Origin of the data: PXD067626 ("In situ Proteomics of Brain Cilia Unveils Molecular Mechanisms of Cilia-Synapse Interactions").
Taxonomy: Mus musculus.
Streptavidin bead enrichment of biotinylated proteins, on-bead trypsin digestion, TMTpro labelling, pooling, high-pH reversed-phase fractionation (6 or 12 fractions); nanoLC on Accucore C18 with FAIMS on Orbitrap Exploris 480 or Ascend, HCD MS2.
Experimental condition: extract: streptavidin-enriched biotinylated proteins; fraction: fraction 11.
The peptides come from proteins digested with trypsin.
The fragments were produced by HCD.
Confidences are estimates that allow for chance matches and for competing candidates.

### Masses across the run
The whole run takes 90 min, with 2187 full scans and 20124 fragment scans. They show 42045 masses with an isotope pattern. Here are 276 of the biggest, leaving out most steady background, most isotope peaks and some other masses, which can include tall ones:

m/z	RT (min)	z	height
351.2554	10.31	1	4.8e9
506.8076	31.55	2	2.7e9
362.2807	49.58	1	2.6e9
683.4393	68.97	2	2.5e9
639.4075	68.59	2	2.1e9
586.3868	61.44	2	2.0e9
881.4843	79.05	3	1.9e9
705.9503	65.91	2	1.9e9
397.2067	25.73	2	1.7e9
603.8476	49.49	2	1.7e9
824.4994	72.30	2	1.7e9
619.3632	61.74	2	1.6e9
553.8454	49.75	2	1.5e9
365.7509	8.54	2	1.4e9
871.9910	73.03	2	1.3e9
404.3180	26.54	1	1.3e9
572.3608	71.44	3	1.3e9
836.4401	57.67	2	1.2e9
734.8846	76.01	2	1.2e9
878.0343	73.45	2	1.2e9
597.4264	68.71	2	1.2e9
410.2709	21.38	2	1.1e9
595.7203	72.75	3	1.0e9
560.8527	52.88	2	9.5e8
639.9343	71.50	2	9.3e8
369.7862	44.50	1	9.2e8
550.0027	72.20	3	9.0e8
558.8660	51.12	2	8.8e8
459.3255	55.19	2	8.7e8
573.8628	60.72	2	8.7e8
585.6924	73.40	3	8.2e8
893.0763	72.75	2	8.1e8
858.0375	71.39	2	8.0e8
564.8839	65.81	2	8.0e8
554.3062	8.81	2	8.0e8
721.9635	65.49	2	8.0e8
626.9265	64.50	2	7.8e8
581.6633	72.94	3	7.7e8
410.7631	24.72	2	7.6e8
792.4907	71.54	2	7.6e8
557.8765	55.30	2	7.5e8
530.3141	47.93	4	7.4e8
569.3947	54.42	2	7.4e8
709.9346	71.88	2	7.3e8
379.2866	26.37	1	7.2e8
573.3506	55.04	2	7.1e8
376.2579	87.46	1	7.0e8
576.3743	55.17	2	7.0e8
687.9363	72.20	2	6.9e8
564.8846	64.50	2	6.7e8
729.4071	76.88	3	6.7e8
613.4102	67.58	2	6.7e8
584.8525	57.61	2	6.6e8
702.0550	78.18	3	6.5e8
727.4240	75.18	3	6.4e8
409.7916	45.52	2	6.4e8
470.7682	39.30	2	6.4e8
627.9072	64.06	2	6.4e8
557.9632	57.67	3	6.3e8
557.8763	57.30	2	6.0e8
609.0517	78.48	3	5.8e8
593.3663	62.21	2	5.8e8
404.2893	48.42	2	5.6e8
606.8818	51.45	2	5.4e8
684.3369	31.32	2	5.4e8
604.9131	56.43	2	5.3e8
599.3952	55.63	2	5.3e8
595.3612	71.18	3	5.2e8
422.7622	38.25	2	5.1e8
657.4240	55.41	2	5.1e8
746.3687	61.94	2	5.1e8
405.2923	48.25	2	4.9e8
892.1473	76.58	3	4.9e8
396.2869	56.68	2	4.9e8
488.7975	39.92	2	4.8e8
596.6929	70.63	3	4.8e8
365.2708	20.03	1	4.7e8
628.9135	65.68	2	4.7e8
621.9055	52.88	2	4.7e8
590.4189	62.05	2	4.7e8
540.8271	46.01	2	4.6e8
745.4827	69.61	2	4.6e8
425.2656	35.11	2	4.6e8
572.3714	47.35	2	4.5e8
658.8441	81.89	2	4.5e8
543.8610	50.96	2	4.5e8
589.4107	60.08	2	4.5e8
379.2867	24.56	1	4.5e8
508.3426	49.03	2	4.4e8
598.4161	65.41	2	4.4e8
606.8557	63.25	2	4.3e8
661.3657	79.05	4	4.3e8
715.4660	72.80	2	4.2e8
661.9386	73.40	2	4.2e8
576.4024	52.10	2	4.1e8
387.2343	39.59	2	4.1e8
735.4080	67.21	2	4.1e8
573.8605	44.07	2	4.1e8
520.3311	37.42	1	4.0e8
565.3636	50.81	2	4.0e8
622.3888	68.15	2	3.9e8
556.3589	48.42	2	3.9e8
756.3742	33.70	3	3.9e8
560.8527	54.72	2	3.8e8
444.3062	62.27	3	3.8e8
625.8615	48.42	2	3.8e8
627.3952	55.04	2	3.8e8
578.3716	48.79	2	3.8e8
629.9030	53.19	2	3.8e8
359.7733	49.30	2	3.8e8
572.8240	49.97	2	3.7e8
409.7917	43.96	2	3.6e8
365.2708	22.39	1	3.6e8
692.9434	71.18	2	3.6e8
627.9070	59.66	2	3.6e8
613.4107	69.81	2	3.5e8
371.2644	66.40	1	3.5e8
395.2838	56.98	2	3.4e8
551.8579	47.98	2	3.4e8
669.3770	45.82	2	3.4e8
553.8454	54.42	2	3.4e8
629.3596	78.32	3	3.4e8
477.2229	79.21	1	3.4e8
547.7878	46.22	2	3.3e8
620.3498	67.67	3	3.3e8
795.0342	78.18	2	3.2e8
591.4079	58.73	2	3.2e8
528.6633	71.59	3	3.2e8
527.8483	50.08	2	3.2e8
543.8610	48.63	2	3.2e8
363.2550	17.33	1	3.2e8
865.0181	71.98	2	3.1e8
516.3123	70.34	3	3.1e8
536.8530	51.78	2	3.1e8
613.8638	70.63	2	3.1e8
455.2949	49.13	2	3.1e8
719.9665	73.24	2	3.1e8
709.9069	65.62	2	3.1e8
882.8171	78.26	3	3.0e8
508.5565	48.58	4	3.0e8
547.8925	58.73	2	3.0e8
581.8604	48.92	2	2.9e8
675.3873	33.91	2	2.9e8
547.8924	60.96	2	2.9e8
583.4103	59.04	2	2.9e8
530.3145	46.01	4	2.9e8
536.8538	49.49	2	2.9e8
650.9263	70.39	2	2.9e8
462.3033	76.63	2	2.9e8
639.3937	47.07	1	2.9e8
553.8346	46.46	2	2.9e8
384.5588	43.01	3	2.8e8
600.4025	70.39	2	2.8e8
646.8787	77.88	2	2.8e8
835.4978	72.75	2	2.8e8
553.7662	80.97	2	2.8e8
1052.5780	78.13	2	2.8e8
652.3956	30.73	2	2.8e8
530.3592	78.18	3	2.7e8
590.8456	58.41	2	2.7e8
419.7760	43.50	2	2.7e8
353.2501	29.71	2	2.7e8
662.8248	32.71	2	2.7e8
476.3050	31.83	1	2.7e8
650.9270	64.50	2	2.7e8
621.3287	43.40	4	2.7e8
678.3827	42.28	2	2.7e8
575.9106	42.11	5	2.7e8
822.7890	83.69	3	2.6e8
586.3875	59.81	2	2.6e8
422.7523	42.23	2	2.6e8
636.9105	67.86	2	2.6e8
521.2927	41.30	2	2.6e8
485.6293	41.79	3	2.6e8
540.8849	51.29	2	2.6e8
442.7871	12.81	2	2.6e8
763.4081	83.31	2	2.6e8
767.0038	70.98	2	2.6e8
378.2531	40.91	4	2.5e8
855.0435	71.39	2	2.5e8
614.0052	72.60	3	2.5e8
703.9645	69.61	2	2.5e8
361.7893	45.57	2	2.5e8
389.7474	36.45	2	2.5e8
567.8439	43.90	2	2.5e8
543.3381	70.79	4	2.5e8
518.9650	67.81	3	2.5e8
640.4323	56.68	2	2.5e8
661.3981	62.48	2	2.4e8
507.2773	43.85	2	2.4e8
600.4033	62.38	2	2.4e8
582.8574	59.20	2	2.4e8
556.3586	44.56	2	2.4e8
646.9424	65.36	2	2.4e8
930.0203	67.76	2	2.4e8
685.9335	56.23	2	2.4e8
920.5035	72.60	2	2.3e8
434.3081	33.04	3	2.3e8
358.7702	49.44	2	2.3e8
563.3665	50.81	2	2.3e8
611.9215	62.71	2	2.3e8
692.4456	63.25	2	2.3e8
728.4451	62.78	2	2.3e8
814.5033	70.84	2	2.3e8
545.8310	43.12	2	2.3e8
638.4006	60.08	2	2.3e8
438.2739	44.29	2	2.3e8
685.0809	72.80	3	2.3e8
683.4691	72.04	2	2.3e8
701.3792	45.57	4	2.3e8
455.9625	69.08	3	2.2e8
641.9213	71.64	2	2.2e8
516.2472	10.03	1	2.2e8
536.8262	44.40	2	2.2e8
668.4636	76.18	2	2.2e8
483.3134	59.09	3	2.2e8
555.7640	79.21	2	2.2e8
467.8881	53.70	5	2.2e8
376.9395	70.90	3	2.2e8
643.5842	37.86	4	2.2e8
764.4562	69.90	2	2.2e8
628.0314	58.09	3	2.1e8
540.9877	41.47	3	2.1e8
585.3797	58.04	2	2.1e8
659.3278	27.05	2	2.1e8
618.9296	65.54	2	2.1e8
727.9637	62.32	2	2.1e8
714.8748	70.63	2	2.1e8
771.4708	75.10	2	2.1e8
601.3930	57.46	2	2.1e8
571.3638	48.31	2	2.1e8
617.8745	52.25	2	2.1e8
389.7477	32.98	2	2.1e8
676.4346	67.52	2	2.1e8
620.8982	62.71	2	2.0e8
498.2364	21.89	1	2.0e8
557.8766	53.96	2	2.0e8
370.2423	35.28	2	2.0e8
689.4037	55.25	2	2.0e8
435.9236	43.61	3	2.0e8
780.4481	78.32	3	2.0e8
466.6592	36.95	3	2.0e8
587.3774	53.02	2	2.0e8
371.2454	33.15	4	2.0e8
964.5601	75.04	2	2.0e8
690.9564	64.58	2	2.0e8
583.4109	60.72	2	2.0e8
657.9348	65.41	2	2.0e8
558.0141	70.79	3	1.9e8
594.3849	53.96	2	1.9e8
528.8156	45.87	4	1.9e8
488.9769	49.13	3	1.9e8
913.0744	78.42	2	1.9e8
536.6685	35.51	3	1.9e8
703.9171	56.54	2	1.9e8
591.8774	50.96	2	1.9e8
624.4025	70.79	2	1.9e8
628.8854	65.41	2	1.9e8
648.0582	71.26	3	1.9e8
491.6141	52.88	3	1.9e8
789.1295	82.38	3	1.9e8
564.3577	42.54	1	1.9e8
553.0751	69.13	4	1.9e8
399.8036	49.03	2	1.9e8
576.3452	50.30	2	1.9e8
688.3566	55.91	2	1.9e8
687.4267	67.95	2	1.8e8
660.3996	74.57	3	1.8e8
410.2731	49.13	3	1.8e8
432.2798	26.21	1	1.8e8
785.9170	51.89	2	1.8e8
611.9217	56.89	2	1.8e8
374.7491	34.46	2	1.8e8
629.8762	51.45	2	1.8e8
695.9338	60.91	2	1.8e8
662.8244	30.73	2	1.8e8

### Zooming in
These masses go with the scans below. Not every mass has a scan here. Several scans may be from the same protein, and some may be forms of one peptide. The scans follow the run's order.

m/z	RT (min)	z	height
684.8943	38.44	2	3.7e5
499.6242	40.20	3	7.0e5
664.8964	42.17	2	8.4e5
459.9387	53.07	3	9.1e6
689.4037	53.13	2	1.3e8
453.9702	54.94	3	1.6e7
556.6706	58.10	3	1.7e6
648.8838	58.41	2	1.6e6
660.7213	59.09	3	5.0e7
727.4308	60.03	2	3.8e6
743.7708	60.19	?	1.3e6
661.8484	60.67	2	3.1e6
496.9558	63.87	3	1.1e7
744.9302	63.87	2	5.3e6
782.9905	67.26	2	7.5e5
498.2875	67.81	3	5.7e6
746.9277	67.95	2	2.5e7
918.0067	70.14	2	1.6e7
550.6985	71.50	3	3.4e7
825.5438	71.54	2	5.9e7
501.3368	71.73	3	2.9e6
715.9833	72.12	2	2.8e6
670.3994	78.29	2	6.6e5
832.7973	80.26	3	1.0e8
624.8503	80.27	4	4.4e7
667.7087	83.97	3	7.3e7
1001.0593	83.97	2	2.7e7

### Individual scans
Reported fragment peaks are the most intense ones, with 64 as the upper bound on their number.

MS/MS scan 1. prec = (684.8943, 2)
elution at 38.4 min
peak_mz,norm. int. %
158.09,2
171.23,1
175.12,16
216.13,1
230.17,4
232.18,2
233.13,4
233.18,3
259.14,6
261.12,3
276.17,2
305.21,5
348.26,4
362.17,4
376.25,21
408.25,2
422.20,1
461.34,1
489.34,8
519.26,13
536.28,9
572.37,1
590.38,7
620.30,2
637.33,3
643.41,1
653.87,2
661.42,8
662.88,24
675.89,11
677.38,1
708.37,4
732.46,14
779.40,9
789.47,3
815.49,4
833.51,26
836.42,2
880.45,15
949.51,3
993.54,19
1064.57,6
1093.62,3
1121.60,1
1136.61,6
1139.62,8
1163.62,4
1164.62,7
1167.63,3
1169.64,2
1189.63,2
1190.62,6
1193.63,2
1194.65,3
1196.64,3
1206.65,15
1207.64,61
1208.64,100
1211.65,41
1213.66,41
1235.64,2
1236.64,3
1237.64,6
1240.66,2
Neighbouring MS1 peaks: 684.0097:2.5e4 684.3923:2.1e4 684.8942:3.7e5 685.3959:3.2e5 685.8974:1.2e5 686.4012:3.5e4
Proposed peptides:
1) [+304.2071]-ALTAATPYTR [99%]
Protein: D-beta-hydroxybutyrate dehydrogenase, mitochondrial (Bdh1, Q80XN0)
Peaks accounted for:
y1 175.12
y2 276.17
y4 536.28
y5 637.33
y6 708.37
y7 779.40
y8 880.45
y9 993.54
b1 376.25
b2 489.34
b3 590.38
b4 661.42
b5 732.46
b6 833.51
b8 1093.62
y1-NH3 158.09
y2-NH3 259.14
y3-NH3 422.20
y4-NH3 519.26
y5-NH3 620.30
b3-H2O 572.37
b4-H2O 643.41
b6-H2O 815.49
a1 348.26
a2 461.34
precursor-H2O^2 675.89
TPY internal 362.17
cleaved tag 305.21

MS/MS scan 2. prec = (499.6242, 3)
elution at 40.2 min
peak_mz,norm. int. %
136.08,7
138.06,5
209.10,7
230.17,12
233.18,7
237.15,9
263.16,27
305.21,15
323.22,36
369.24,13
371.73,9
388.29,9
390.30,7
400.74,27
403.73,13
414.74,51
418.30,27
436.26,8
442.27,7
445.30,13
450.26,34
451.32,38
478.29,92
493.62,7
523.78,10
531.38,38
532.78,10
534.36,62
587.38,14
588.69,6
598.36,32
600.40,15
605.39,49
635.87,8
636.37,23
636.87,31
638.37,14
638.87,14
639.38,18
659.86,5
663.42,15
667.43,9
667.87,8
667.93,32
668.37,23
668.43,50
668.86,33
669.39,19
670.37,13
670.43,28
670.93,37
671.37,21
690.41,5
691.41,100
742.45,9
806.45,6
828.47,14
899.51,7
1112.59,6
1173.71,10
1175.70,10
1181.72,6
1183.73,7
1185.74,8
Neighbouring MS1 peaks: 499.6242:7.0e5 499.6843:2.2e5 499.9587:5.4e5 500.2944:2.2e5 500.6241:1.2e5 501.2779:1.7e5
Proposed peptides:
1) [+304.2071]-LLC[+57.0215]HAM[+15.9949]K[+304.2071] [99%]
Protein: Neurobeachin (Nbea, Q9EPN1)
Peaks accounted for:
y1 451.32
y2 598.36
y3 669.39
y4 806.45
y4^2 403.73
b1 418.30
b2 531.38
b3 691.41
b4 828.47
b4^2 414.74
b5 899.51
b5^2 450.26
b6^2 523.78
y2-CH4SO 534.36
y3-CH4SO 605.39
y4-CH4SO 742.45
y4-CH4SO^2 371.73
a1 390.30
a3 663.42
precursor-CH4SO^3 478.29
precursor-H2O^3 493.62
cleaved tag 305.21

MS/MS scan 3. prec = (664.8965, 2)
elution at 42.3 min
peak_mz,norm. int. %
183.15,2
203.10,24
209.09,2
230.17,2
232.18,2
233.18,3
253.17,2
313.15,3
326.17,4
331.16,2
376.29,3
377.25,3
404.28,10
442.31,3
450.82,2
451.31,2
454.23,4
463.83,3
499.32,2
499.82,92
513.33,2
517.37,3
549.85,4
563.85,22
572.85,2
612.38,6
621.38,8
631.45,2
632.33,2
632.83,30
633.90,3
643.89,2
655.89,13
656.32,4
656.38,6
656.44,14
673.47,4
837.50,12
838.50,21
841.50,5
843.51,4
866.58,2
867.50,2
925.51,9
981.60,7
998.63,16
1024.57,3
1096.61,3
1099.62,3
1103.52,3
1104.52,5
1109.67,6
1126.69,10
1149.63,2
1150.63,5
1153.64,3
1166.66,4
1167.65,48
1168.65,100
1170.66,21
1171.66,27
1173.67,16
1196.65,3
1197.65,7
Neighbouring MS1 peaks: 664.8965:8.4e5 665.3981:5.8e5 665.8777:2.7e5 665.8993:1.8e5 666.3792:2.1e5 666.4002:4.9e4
Proposed peptides:
1) [+304.2071]-VIRPLDQPS [99%]
Protein: Cullin-associated NEDD8-dissociated protein 1 (Cand1, Q6ZQ38)
Peaks accounted for:
y2 203.10
y3 331.16
y6 656.32
y8 925.51
b1 404.28
b2 517.37
b3 673.47
b5^2 442.31
b6 998.63
b6^2 499.82
b7 1126.69
b7^2 563.85
b8^2 612.38
y3-H2O 313.15
b3-NH3 656.44
b4-NH3^2 377.25
b5-NH3 866.58
b6-NH3 981.60
b7-NH3 1109.67
a1 376.29
precursor-H2O^2 655.89
precursor-NH3^2 656.38
PLD internal 326.17
PLDQ internal 454.23

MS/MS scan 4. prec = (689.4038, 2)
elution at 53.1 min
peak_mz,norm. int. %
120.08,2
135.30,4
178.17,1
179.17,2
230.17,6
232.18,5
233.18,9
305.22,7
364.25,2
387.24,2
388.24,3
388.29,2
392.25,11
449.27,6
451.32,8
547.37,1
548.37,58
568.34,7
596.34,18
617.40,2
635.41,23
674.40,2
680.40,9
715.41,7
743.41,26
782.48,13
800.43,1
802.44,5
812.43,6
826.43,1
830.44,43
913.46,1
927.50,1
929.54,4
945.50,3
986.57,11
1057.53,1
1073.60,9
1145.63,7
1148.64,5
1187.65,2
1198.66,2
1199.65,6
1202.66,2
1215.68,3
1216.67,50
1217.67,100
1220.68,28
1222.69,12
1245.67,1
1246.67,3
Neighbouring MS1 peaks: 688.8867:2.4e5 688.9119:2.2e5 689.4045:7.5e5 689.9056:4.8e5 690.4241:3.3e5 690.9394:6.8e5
Proposed peptides:
1) [+304.2071]-SGFFSPK[+304.2071] [99%]
Protein: Glycogen phosphorylase, brain form (Pygb, Q8CI94) (or a close relative)
Peaks accounted for:
y1 451.32
y2 548.37
y3 635.41
y4 782.48
y5 929.54
y6 986.57
b1 392.25
b2 449.27
b3 596.34
b4 743.41
b5 830.44
b6 927.50
y3-H2O 617.40
b5-H2O 812.43
a1 364.25
a3 568.34
a4 715.41
a5 802.44
precursor-H2O^2 680.40
F immonium 120.08
cleaved tag 305.22

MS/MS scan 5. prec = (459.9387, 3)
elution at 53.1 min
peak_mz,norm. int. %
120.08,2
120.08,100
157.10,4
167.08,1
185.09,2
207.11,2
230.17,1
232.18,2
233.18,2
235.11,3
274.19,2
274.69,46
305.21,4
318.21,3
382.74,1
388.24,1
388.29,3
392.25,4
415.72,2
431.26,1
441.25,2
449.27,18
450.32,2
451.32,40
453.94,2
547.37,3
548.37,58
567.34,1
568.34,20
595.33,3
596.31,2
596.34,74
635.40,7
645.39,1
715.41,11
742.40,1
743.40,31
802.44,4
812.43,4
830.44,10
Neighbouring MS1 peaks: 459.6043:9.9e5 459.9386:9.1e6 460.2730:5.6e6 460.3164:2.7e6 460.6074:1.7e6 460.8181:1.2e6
Same neutral mass as scan 4, in a different charge state and at about the same time. Recurring here: scan 4's b1, b2, b3, b4, b5, y1, y2 and y3.
Proposed peptides:
1) [+304.2071]-SGFFSPK[+304.2071] [99%]
Protein: Glycogen phosphorylase, brain form (Pygb, Q8CI94) (or a close relative)
Peaks accounted for:
y1 451.32
y2 548.37
y2^2 274.69
y3 635.40
y3^2 318.21
b1 392.25
b2 449.27
b3 596.34
b4 743.40
b5 830.44
y4-H2O^2 382.74
b2-H2O 431.26
b5-H2O 812.43
a3 568.34
a4 715.41
a5 802.44
precursor-H2O^3 453.94
SP-CO internal 157.10
SP-H2O internal 167.08
SP internal 185.09
FS-CO internal 207.11
FS internal 235.11
F immonium 120.08
cleaved tag 305.21

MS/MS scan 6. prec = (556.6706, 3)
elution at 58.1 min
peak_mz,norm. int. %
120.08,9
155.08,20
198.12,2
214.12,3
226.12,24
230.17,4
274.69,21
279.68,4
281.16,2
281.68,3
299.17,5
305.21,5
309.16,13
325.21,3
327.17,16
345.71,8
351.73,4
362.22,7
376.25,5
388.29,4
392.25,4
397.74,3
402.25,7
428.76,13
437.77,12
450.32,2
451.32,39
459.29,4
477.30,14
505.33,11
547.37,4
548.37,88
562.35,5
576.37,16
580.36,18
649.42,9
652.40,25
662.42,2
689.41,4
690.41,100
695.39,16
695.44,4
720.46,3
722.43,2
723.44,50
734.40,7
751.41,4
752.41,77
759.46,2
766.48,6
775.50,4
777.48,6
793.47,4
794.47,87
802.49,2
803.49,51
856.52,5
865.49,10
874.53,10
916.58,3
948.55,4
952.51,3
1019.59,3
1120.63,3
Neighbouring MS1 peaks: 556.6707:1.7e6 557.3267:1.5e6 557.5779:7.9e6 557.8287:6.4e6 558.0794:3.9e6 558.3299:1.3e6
Proposed peptides:
1) [+304.2071]-SIFAAPGATPK[+304.2071] [99%]
Protein: Neurobeachin (Nbea, Q9EPN1)
Peaks accounted for:
y1 451.32
y2 548.37
y2^2 274.69
y3 649.42
y3^2 325.21
y4 720.46
y5 777.48
y6 874.53
y6^2 437.77
b1 392.25
b2 505.33
b3 652.40
b4 723.44
b5 794.47
b7 948.55
b8 1019.59
b9 1120.63
y4-H2O^2 351.73
y5-H2O 759.46
y6-H2O 856.52
y6-H2O^2 428.76
a4 695.44
a5 766.48
PG internal 155.08
APG internal 226.12
PGAT internal 327.17
F immonium 120.08
cleaved tag 305.21

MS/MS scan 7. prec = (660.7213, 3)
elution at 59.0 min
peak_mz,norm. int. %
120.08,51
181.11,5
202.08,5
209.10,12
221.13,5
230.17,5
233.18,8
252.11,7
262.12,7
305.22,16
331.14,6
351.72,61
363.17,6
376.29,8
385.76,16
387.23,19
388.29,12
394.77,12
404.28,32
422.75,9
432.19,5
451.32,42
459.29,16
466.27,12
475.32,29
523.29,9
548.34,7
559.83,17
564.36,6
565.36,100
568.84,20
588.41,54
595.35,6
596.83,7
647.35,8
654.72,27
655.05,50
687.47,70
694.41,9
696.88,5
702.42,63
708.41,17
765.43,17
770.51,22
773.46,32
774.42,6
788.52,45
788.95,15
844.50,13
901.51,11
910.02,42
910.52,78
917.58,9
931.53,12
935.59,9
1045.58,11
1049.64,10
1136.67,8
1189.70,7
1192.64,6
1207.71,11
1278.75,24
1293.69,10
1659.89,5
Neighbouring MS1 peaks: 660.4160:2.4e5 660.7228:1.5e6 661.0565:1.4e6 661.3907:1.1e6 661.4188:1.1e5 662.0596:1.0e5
Proposed peptides:
1) [+304.2071]-VALVTFNSAAHNK[+304.2071] [99%]
Protein: Cullin-associated NEDD8-dissociated protein 1 (Cand1, Q6ZQ38)
Peaks accounted for:
y1 451.32
y2 565.36
y3 702.42
y3^2 351.72
y4 773.46
y4^2 387.23
y5 844.50
y5^2 422.75
y6 931.53
y6^2 466.27
y7 1045.58
y7^2 523.29
y8 1192.64
y8^2 596.83
y9 1293.69
y9^2 647.35
y10^2 696.88
y12^2 788.95
b1 404.28
b2 475.32
b3 588.41
b4 687.47
b5 788.52
b6 935.59
b7 1049.64
b8 1136.67
b9 1207.71
b10 1278.75
b11^2 708.41
b12^2 765.43
y2-NH3 548.34
b5-H2O 770.51
b6-H2O 917.58
b9-H2O 1189.70
a1 376.29
precursor-H2O^3 654.72
precursor-NH3^3 655.05
AH-CO internal 181.11
NS internal 202.08
AH internal 209.10
HN internal 252.11
FN internal 262.12
TFN internal 363.17
F immonium 120.08
cleaved tag 305.22

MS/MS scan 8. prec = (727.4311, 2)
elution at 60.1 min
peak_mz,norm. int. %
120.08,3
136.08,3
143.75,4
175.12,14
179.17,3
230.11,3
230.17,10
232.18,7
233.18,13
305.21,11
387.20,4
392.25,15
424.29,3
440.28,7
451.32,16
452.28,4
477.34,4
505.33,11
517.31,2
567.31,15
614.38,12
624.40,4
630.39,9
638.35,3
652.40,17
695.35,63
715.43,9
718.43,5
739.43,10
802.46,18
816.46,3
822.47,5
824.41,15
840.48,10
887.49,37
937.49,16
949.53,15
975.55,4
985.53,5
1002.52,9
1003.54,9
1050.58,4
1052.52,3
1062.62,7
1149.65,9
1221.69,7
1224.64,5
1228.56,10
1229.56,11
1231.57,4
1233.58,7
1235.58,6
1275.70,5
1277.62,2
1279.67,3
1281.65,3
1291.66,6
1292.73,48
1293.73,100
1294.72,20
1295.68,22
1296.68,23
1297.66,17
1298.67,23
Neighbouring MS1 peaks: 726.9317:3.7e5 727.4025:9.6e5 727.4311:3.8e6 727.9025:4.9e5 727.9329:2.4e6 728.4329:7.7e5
Proposed peptides:
1) [+304.2071]-SLFSTYK[+304.2071] [99%]
Protein: Ran-binding protein 6 (Ranbp6, Q8BIV3)
Peaks accounted for:
y1 451.32
y2 614.38
y3 715.43
y4 802.46
y5 949.53
y6 1062.62
b1 392.25
b2 505.33
b3 652.40
b4 739.43
b5 840.48
b6 1003.54
b5-H2O 822.47
b6-H2O 985.53
a2 477.34
a3 624.40
a6 975.55
precursor-H2O^2 718.43
F immonium 120.08
Y immonium 136.08
cleaved tag 305.21

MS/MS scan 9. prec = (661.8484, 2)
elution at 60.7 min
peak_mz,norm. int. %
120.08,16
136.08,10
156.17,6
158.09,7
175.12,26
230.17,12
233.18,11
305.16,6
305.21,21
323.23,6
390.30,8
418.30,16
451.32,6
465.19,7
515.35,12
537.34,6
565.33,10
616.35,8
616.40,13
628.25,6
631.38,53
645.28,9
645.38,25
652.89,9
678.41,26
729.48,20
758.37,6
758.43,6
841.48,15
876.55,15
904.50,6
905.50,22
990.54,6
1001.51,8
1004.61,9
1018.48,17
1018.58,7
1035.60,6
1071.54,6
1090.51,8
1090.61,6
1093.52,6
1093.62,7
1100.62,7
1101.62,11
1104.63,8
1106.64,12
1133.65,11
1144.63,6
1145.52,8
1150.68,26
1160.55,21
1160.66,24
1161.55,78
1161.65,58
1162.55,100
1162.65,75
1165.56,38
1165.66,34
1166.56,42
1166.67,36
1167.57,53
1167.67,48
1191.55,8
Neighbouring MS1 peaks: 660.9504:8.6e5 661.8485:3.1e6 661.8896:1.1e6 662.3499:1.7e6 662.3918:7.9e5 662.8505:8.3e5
Proposed peptides:
1) [+304.2071]-PYLYC[+57.0215]FR [80%]
Protein: Neurobeachin (Nbea, Q9EPN1) (or a close relative), if the peptide is right
Peaks accounted for:
y1 175.12
y4 645.28
y5 758.37
b2 565.33
b3 678.41
b4 841.48
b5 1001.51
y1-NH3 158.09
y2-NH3 305.16
y3-NH3 465.19
y4-NH3 628.25
a2 537.34
F immonium 120.08
Y immonium 136.08
cleaved tag 305.21

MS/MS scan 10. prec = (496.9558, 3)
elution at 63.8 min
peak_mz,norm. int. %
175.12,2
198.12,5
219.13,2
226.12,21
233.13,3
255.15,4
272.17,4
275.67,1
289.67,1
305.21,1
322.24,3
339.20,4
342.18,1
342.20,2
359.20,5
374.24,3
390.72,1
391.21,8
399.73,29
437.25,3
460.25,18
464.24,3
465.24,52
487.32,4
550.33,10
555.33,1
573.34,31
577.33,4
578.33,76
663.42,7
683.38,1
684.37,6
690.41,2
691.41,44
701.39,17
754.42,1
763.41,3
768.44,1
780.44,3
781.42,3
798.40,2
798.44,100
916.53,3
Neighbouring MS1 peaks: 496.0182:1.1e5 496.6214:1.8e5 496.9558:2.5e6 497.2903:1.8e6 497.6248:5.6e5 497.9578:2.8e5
Proposed peptides:
1) [+304.2071]-C[+57.0215]LLPQLTSPR [99%]
Protein: Cullin-associated NEDD8-dissociated protein 1 (Cand1, Q6ZQ38)
Peaks accounted for:
y1 175.12
y2 272.17
y3 359.20
y4 460.25
y5 573.34
y6 701.39
y7 798.44
y7^2 399.73
b1 465.24
b2 578.33
b3 691.41
b5 916.53
y2-NH3 255.15
y3-NH3 342.18
y5-H2O 555.33
y6-H2O 683.38
y6-NH3 684.37
y6-H2O^2 342.20
y7-H2O 780.44
y7-NH3 781.42
y7-H2O^2 390.72
y7-NH3^2 391.21
a1 437.25
a2 550.33
a3 663.42
PQ-CO internal 198.12
PQ internal 226.12
LPQ internal 339.20
cleaved tag 305.21

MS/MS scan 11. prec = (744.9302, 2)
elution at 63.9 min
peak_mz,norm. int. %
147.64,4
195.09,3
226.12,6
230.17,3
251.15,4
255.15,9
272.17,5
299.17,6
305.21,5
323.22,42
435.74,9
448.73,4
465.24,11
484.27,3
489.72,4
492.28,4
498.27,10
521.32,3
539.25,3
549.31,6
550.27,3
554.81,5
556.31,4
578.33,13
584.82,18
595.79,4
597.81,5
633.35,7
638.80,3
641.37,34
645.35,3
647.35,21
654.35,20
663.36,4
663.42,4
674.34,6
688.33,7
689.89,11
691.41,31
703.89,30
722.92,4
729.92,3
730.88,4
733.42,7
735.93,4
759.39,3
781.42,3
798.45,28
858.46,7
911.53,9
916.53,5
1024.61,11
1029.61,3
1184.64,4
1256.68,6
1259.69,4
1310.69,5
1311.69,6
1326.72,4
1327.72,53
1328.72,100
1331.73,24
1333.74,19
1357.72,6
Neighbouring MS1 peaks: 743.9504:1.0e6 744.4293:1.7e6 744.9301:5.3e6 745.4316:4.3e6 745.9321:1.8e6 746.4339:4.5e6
The same neutral mass as scan 10, in a different charge state and at about the same time. Recurring here: that scan's b1, b2, b3, b5, y2 and y7.
Proposed peptides:
1) [+304.2071]-C[+57.0215]LLPQLTSPR [99%]
Protein: Cullin-associated NEDD8-dissociated protein 1 (Cand1, Q6ZQ38)
Peaks accounted for:
y2 272.17
y7 798.45
y8 911.53
y9 1024.61
b1 465.24
b2 578.33
b3 691.41
b5 916.53
b6 1029.61
y2-NH3 255.15
y5-NH3 556.31
y7-NH3 781.42
a3 663.42
precursor-H2O^2 735.93
cleaved tag 305.21

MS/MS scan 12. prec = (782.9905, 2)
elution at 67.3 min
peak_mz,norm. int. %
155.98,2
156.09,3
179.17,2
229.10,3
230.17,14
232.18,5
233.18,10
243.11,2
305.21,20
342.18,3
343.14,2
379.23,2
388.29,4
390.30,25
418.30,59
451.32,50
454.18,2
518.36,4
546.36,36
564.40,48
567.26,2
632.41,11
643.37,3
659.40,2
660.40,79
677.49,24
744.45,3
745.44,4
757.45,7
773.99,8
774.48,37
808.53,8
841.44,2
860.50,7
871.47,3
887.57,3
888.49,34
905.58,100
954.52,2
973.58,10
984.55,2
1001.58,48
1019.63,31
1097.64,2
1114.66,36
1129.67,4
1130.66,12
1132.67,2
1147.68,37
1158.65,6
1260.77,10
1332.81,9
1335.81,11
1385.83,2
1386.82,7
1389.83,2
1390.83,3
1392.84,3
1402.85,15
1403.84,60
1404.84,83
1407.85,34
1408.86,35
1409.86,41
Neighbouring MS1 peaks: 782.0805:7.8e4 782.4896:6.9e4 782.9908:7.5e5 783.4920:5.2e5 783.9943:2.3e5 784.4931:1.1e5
Proposed peptides:
1) [+304.2071]-IQNPMILK[+304.2071] [99%]
Protein: Neurobeachin (Nbea, Q9EPN1)
Peaks accounted for:
y1 451.32
y2 564.40
y3 677.49
y4 808.53
y5 905.58
y6 1019.63
y7 1147.68
b1 418.30
b2 546.36
b3 660.40
b4 757.45
b5 888.49
b6 1001.58
b7 1114.66
y7-NH3 1130.66
b3-NH3 643.37
b5-NH3 871.47
b6-NH3 984.55
b7-NH3 1097.64
a1 390.30
a2 518.36
a3 632.41
a5 860.50
a6 973.58
precursor-H2O^2 773.99
precursor-NH3^2 774.48
PM internal 229.10
QN internal 243.11
PMI internal 342.18
NPM internal 343.14
cleaved tag 305.21

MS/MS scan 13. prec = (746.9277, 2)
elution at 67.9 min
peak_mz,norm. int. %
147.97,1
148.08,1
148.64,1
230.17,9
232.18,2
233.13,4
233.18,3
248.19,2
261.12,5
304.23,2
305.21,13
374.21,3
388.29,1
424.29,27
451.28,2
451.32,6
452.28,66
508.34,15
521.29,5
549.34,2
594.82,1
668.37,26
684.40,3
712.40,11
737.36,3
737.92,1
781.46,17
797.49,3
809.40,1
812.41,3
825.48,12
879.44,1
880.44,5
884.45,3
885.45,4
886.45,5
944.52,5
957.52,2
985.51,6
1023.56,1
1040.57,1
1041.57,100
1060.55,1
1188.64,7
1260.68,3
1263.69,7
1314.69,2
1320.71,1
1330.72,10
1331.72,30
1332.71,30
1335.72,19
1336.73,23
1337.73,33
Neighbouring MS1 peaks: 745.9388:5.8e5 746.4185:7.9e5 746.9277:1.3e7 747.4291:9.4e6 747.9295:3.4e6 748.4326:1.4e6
Proposed peptides:
1) [+304.2071]-FPYLC[+57.0215]GK[+304.2071] [99%]
Protein: Sodium- and chloride-dependent GABA transporter 1 (Slc6a1, P31648)
Peaks accounted for:
y1 451.32
y2 508.34
y3 668.37
y4 781.46
y5 944.52
y6 1041.57
y6^2 521.29
b1 452.28
b2 549.34
b3 712.40
b4 825.48
b5 985.51
a1 424.29
a3 684.40
a4 797.49
a5 957.52
precursor-H2O^2 737.92
PY-CO internal 233.13
PY internal 261.12
PYL internal 374.21
cleaved tag 305.21

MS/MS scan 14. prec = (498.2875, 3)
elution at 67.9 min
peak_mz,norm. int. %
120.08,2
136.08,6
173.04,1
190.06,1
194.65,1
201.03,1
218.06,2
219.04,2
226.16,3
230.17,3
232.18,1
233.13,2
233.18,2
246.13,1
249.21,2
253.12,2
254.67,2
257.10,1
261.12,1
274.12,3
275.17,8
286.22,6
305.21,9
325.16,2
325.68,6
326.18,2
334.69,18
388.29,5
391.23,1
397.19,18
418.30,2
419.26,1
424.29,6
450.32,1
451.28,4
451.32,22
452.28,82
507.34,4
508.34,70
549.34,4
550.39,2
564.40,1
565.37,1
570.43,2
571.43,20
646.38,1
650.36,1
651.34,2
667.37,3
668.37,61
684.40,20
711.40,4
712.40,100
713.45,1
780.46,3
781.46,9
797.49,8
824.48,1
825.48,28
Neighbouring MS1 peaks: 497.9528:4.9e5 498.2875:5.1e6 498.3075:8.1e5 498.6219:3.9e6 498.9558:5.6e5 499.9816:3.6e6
The same neutral mass as scan 13, in a different charge state and at about the same time. The peaks in common include scan 13's b1, b2, b3, b4, y1, y2, y3 and y4.
Proposed peptides:
1) [+304.2071]-FPYLC[+57.0215]GK[+304.2071] [99%]
Protein: Sodium- and chloride-dependent GABA transporter 1 (Slc6a1, P31648)
Peaks accounted for:
y1 451.32
y1^2 226.16
y2 508.34
y2^2 254.67
y3 668.37
y3^2 334.69
y4 781.46
y4^2 391.23
b1 452.28
b2 549.34
b3 712.40
b4 825.48
y3-H2O 650.36
y3-NH3 651.34
y3-NH3^2 326.18
a1 424.29
a3 684.40
a4 797.49
C[+57.0215]G-CO internal 190.06
C[+57.0215]G internal 218.06
PY-CO internal 233.13
LC[+57.0215]-CO internal 246.13
PY internal 261.12
LC[+57.0215] internal 274.12
F immonium 120.08
Y immonium 136.08
cleaved tag 305.21

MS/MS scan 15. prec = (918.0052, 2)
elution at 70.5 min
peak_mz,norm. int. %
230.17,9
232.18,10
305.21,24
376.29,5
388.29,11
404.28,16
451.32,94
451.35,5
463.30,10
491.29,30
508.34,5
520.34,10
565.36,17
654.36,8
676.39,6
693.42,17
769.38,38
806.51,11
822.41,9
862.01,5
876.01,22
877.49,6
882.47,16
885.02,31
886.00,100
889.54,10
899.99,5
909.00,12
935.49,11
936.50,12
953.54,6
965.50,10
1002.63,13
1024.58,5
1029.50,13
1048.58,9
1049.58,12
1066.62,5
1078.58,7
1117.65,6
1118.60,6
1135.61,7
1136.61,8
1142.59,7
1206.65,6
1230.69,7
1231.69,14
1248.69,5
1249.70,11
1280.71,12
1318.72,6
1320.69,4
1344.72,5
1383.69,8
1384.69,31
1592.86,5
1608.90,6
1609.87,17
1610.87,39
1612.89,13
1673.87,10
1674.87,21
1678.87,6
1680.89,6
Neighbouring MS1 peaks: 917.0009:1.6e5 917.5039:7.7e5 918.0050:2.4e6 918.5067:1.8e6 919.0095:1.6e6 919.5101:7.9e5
Proposed peptides:
1) [+304.2071]-WYDLM[+15.9949]IQNK[+304.2071] [99%]
Protein: Succinate-semialdehyde dehydrogenase, mitochondrial (Aldh5a1, Q8BWF0)
Peaks accounted for:
y1 451.32
y2 565.36
y3 693.42
y4 806.51
y5 953.54
y6 1066.62
y8 1344.72
b1 491.29
b2 654.36
b3 769.38
b4 882.47
b5 1029.50
b6 1142.59
b8 1384.69
y3-NH3 676.39
y5-CH4SO 889.54
y6-CH4SO 1002.63
y7-CH4SO 1117.65
y8-CH4SO 1280.71
b5-CH4SO 965.50
b6-CH4SO 1078.58
b7-CH4SO 1206.65
b8-CH4SO 1320.69
a1 463.30
precursor-CH4SO^2 886.00
precursor-H2O^2 909.00
cleaved tag 305.21

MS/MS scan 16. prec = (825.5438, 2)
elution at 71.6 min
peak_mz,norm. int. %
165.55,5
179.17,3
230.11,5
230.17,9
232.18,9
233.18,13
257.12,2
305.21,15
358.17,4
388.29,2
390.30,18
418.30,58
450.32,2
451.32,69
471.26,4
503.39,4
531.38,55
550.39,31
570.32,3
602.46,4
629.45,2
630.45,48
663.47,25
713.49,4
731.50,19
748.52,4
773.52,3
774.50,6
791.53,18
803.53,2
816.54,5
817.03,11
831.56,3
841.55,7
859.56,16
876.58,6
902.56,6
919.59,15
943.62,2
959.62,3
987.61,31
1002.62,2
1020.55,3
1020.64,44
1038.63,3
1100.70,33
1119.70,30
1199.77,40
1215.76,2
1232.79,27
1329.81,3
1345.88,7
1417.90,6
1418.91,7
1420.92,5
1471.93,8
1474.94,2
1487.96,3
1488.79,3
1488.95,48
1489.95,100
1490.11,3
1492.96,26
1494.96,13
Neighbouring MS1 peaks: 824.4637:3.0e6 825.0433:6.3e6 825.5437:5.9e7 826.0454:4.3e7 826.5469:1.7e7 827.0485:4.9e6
Proposed peptides:
1) [+304.2071]-LLVTQQLVK[+304.2071] [99%]
Protein: Cullin-associated NEDD8-dissociated protein 1 (Cand1, Q6ZQ38)
Peaks accounted for:
y1 451.32
y2 550.39
y3 663.47
y4 791.53
y5 919.59
y6 1020.64
y7 1119.70
y8 1232.79
b1 418.30
b2 531.38
b3 630.45
b4 731.50
b5 859.56
b6 987.61
b7 1100.70
b8 1199.77
y4-H2O 773.52
y4-NH3 774.50
y5-NH3 902.56
y6-H2O 1002.62
y8-NH3 1215.76
b4-H2O 713.49
b5-H2O 841.55
a1 390.30
a2 503.39
a3 602.46
a5 831.56
a6 959.62
precursor-H2O^2 816.54
precursor-NH3^2 817.03
TQ internal 230.11
QQ internal 257.12
TQQ internal 358.17
TQQL internal 471.26
cleaved tag 305.21

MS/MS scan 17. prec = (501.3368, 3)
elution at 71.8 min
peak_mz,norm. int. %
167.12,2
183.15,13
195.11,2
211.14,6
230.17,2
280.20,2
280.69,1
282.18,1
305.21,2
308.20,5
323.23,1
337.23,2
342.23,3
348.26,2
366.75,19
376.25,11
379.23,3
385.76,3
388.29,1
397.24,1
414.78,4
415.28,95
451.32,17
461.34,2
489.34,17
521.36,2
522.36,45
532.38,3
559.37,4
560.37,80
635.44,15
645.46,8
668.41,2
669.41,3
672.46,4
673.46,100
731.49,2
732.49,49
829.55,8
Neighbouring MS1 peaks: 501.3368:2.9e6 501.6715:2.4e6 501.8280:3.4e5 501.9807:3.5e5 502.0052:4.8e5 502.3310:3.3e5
Proposed peptides:
1) [+304.2071]-AIALPPIAK[+304.2071] [99%]
Protein: Neurobeachin (Nbea, Q9EPN1)
Peaks accounted for:
y1 451.32
y2 522.36
y3 635.44
y4 732.49
y4^2 366.75
y5 829.55
y5^2 415.28
b1 376.25
b2 489.34
b3 560.37
b4 673.46
a1 348.26
a2 461.34
a3 532.38
a4 645.46
PP-CO internal 167.12
LP-CO internal 183.15
PP internal 195.11
LP internal 211.14
ALP internal 282.18
LPP internal 308.20
ALPP internal 379.23
cleaved tag 305.21

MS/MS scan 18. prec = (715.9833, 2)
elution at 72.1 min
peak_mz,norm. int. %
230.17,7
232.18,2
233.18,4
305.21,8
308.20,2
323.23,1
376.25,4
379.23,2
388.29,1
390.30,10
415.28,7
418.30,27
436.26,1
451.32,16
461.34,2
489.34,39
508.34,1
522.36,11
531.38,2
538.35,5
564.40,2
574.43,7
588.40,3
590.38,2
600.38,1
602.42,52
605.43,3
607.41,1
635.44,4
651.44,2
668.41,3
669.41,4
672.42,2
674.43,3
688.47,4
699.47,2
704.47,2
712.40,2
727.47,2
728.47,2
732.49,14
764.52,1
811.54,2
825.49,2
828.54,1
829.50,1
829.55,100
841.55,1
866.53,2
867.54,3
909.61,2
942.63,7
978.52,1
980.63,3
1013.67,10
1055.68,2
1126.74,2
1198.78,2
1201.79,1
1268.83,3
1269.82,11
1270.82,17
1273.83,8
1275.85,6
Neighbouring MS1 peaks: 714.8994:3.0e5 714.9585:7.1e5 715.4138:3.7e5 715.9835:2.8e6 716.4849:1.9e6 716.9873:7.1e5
Against scan 17, this peptide measures about 71.04 Da lighter. Recurring here: scan 17's y1, y2, y3, y4, y5 and y5^2. Moved by the same mass: that scan's b2 to 418.30 (b1 here), b3 to 489.34 (b2 here), b4 to 602.42 (b3 here).
Proposed peptides:
1) [+304.2071]-IALPPIAK[+304.2071] [99%]
Protein: Neurobeachin (Nbea, Q9EPN1)
Peaks accounted for:
y1 451.32
y2 522.36
y3 635.44
y4 732.49
y5 829.55
y5^2 415.28
y6 942.63
y7 1013.67
b1 418.30
b2 489.34
b3 602.42
b4 699.47
b6 909.61
a1 390.30
a2 461.34
a3 574.43
LPP internal 308.20
ALPP internal 379.23
cleaved tag 305.21

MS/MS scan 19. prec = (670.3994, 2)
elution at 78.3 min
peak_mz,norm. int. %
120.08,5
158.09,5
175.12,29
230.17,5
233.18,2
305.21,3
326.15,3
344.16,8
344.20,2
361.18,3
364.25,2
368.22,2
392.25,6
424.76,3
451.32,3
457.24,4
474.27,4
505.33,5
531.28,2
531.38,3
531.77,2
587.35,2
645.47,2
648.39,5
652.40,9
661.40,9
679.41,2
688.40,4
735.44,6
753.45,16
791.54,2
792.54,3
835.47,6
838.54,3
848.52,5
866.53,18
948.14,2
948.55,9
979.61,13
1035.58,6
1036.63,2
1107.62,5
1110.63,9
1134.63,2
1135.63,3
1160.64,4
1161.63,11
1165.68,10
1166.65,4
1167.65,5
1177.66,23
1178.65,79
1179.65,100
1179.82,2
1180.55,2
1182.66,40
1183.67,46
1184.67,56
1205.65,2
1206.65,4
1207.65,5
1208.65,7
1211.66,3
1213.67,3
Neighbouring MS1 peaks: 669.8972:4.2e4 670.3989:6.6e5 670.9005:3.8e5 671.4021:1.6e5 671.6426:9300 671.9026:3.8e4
Proposed peptides:
1) [+304.2071]-SLFTLLGER [99%]
Protein: Neurobeachin (Nbea, Q9EPN1)
Peaks accounted for:
y1 175.12
y3 361.18
y4 474.27
y5 587.35
y6 688.40
y7 835.47
y8 948.55
b1 392.25
b2 505.33
b3 652.40
b4 753.45
b5 866.53
b6 979.61
b7 1036.63
b8 1165.68
y1-NH3 158.09
y3-NH3 344.16
y4-NH3 457.24
b4-H2O 735.44
b5-H2O 848.52
a1 364.25
a5 838.54
precursor-H2O^2 661.40
F immonium 120.08
cleaved tag 305.21

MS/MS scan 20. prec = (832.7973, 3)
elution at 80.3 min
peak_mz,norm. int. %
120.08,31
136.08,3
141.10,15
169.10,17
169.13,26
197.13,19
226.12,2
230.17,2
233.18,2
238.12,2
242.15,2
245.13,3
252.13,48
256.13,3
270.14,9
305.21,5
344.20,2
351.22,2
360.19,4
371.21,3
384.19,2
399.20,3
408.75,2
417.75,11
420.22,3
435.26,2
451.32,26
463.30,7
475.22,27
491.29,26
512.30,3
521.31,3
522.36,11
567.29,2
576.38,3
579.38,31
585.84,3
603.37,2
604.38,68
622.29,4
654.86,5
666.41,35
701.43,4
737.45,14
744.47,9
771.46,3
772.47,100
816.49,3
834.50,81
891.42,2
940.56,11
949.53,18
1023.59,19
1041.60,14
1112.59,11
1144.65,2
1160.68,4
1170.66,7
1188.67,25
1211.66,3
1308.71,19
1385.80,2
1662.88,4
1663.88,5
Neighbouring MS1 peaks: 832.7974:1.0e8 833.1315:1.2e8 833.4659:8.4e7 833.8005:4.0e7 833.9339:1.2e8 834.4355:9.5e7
Proposed peptides:
1) [+304.2071]-WLPAPATFPVYDPASGAK[+304.2071] [99%]
Protein: Succinate-semialdehyde dehydrogenase, mitochondrial (Aldh5a1, Q8BWF0)
Peaks accounted for:
y1 451.32
y2 522.36
y3 579.38
y4 666.41
y5 737.45
y6 834.50
y6^2 417.75
y7 949.53
y8 1112.59
y9 1211.66
y10 1308.71
y10^2 654.86
b1 491.29
b2 604.38
b3 701.43
b4 772.47
b6 940.56
b7 1041.60
b8 1188.67
b12 1662.88
y6-H2O 816.49
y6-H2O^2 408.75
b7-H2O 1023.59
b8-H2O 1170.66
a1 463.30
a2 576.38
a4 744.47
a8 1160.68
PA-CO internal 141.10
PA internal 169.10
PV-CO internal 169.13
PV internal 197.13
PAS-H2O internal 238.12
FP internal 245.13
PAT-H2O internal 252.13
PAS internal 256.13
PAT internal 270.14
FPV internal 344.20
PVY internal 360.19
PASGA internal 384.19
PVYD internal 475.22
F immonium 120.08
Y immonium 136.08
cleaved tag 305.21
b12+i 1663.88

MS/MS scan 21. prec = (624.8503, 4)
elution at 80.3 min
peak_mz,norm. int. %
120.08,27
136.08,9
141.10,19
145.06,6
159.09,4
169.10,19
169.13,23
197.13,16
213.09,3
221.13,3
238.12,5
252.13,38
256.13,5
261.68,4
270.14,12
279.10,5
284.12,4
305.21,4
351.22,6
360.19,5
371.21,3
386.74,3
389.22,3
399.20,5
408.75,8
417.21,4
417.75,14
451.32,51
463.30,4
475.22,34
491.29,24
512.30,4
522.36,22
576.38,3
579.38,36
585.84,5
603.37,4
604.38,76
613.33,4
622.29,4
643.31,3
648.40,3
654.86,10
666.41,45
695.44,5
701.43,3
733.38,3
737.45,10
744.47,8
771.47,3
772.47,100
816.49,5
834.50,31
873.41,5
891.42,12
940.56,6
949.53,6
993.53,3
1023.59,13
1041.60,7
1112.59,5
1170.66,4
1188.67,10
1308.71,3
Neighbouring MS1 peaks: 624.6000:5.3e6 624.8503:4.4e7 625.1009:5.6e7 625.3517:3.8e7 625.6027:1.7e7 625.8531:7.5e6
Same neutral mass as scan 20, at another charge and at about the same time. The peaks in common include that scan's y4, y5, y6, y6^2, y7, y8, y10 and y10^2.
Proposed peptides:
1) [+304.2071]-WLPAPATFPVYDPASGAK[+304.2071] [99%]
Protein: Succinate-semialdehyde dehydrogenase, mitochondrial (Aldh5a1, Q8BWF0)
Peaks accounted for:
y1 451.32
y2 522.36
y2^2 261.68
y3 579.38
y4 666.41
y5 737.45
y6 834.50
y6^2 417.75
y7 949.53
y8 1112.59
y10 1308.71
y10^2 654.86
b1 491.29
b2 604.38
b3 701.43
b4 772.47
b6 940.56
b7 1041.60
b8 1188.67
y4-H2O 648.40
y6-H2O 816.49
y6-H2O^2 408.75
b7-H2O 1023.59
b8-H2O 1170.66
a1 463.30
a2 576.38
a4 744.47
PA-CO internal 141.10
SG internal 145.06
PA internal 169.10
PV-CO internal 169.13
PV internal 197.13
DP internal 213.09
PAS-H2O internal 238.12
PAT-H2O internal 252.13
PAS internal 256.13
PAT internal 270.14
YD internal 279.10
DPA internal 284.12
PVY internal 360.19
PATF internal 417.21
PVYD internal 475.22
PATFPV internal 613.33
PVYDPA internal 643.31
F immonium 120.08
Y immonium 136.08
W immonium 159.09
cleaved tag 305.21

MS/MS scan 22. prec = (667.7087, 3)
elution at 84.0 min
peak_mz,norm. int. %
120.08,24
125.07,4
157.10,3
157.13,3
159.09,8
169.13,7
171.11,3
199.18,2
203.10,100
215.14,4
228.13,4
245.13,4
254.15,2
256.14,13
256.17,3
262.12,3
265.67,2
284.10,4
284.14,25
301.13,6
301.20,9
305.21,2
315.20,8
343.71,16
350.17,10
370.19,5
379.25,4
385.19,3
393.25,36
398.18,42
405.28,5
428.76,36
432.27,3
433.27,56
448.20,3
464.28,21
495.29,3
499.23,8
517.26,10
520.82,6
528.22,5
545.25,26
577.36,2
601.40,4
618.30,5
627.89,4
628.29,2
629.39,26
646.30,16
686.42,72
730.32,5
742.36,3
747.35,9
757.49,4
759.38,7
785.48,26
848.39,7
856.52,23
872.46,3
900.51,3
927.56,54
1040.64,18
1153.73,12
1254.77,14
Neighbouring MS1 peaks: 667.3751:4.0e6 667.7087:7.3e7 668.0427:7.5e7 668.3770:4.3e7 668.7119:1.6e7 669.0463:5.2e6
Proposed peptides:
1) [+304.2071]-QPVGVAAIITPWNFPS [99%]
Protein: Succinate-semialdehyde dehydrogenase, mitochondrial (Aldh5a1, Q8BWF0)
Peaks accounted for:
y2 203.10
y3 350.17
y6 747.35
y7 848.39
b1 433.27
b3 629.39
b4 686.42
b5 785.48
b6 856.52
b7 927.56
b8 1040.64
b9 1153.73
b10 1254.77
y6-NH3 730.32
a1 405.28
a3 601.40
a5 757.49
VG internal 157.10
VA internal 171.11
IT internal 215.14
GVA internal 228.13
FP internal 245.13
PVG internal 254.15
PW-CO internal 256.14
VGV internal 256.17
NF internal 262.12
PW internal 284.14
WN internal 301.13
TPW internal 385.19
PWN internal 398.18
WNF internal 448.20
PVGVAA internal 495.29
TPWN internal 499.23
PWNF internal 545.25
F immonium 120.08
W immonium 159.09
cleaved tag 305.21

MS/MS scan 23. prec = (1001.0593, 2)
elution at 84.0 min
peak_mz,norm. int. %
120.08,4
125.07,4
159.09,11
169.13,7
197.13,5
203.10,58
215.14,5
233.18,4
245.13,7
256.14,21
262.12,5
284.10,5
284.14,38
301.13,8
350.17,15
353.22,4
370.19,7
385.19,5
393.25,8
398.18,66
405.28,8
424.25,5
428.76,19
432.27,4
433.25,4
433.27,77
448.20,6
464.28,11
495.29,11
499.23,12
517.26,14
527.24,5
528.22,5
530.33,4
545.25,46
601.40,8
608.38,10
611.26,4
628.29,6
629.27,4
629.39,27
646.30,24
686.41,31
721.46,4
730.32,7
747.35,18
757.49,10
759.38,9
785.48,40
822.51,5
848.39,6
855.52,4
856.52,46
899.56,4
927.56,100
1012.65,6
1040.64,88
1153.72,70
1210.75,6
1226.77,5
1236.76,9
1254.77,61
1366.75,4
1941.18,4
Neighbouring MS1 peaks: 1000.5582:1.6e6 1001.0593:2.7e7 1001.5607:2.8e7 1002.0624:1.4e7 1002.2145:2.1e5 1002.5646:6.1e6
The same neutral mass as scan 22, in a different charge state and at about the same time. Shared peaks include that scan's b7, b8, b9, b10, y2, y3, y6 and y7.
Proposed peptides:
1) [+304.2071]-QPVGVAAIITPWNFPS [99%]
Protein: Succinate-semialdehyde dehydrogenase, mitochondrial (Aldh5a1, Q8BWF0)
Peaks accounted for:
y2 203.10
y3 350.17
y6 747.35
y7 848.39
b1 433.27
b2 530.33
b3 629.39
b4 686.41
b5 785.48
b6 856.52
b7 927.56
b8 1040.64
b9 1153.72
b10 1254.77
y6-NH3 730.32
b10-H2O 1236.76
a1 405.28
a3 601.40
a5 757.49
a7 899.56
a8 1012.65
a10 1226.77
PV-CO internal 169.13
PV internal 197.13
IT internal 215.14
FP internal 245.13
PW-CO internal 256.14
NF internal 262.12
PW internal 284.14
WN internal 301.13
PVGV internal 353.22
TPW internal 385.19
PWN internal 398.18
PVGVA internal 424.25
WNF internal 448.20
PVGVAA internal 495.29
TPWN internal 499.23
PWNF internal 545.25
F immonium 120.08
W immonium 159.09

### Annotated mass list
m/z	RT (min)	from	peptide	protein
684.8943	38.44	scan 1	[+304.2071]-ALTAATPYTR	Bdh1
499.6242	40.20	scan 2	[+304.2071]-LLC[+57.0215]HAM[+15.9949]K[+304.2071]	Nbea
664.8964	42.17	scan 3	[+304.2071]-VIRPLDQPS	Cand1
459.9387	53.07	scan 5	[+304.2071]-SGFFSPK[+304.2071]	Pygb (or a close relative)
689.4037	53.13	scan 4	[+304.2071]-SGFFSPK[+304.2071]	Pygb (or a close relative)
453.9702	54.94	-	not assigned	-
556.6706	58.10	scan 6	[+304.2071]-SIFAAPGATPK[+304.2071]	Nbea
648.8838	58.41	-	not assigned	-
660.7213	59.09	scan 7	[+304.2071]-VALVTFNSAAHNK[+304.2071]	Cand1
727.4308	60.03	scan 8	[+304.2071]-SLFSTYK[+304.2071]	Ranbp6
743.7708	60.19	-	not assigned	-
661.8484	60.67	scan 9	[+304.2071]-PYLYC[+57.0215]FR (uncertain)	Nbea (or a close relative), if the peptide is right
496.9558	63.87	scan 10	[+304.2071]-C[+57.0215]LLPQLTSPR	Cand1
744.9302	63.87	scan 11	[+304.2071]-C[+57.0215]LLPQLTSPR	Cand1
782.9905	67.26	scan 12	[+304.2071]-IQNPMILK[+304.2071]	Nbea
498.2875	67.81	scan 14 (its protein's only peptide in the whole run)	[+304.2071]-FPYLC[+57.0215]GK[+304.2071]	Slc6a1 (rests on one peptide)
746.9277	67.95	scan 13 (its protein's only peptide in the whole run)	[+304.2071]-FPYLC[+57.0215]GK[+304.2071]	Slc6a1 (rests on one peptide)
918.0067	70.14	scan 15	[+304.2071]-WYDLM[+15.9949]IQNK[+304.2071]	Aldh5a1
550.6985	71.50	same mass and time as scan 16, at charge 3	[+304.2071]-LLVTQQLVK[+304.2071]	Cand1
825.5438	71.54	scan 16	[+304.2071]-LLVTQQLVK[+304.2071]	Cand1
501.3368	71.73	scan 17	[+304.2071]-AIALPPIAK[+304.2071]	Nbea
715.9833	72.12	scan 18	[+304.2071]-IALPPIAK[+304.2071]	Nbea
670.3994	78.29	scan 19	[+304.2071]-SLFTLLGER	Nbea
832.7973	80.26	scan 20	[+304.2071]-WLPAPATFPVYDPASGAK[+304.2071]	Aldh5a1
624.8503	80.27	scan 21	[+304.2071]-WLPAPATFPVYDPASGAK[+304.2071]	Aldh5a1
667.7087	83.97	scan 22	[+304.2071]-QPVGVAAIITPWNFPS	Aldh5a1
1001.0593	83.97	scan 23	[+304.2071]-QPVGVAAIITPWNFPS	Aldh5a1

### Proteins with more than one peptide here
- Scans 2, 6, 12, 17, 18 and 19: 6 peptides of Neurobeachin (Nbea, Q9EPN1). These scans cover residues 232-240, 779-787, 829-836, 1814-1824 and 1959-1965 of its 2936 residues. Scan 9 may belong here too.
- Scans 3, 7, 10, 11 and 16: 4 peptides of Cullin-associated NEDD8-dissociated protein 1 (Cand1, Q6ZQ38). These scans cover residues 179-188, 540-557 and 1025-1037 of its 1230 residues.
- Scans 15, 20, 21, 22 and 23: 3 peptides of Succinate-semialdehyde dehydrogenase, mitochondrial (Aldh5a1, Q8BWF0). These scans cover residues 57-74, 115-123 and 181-196 of its 523 residues.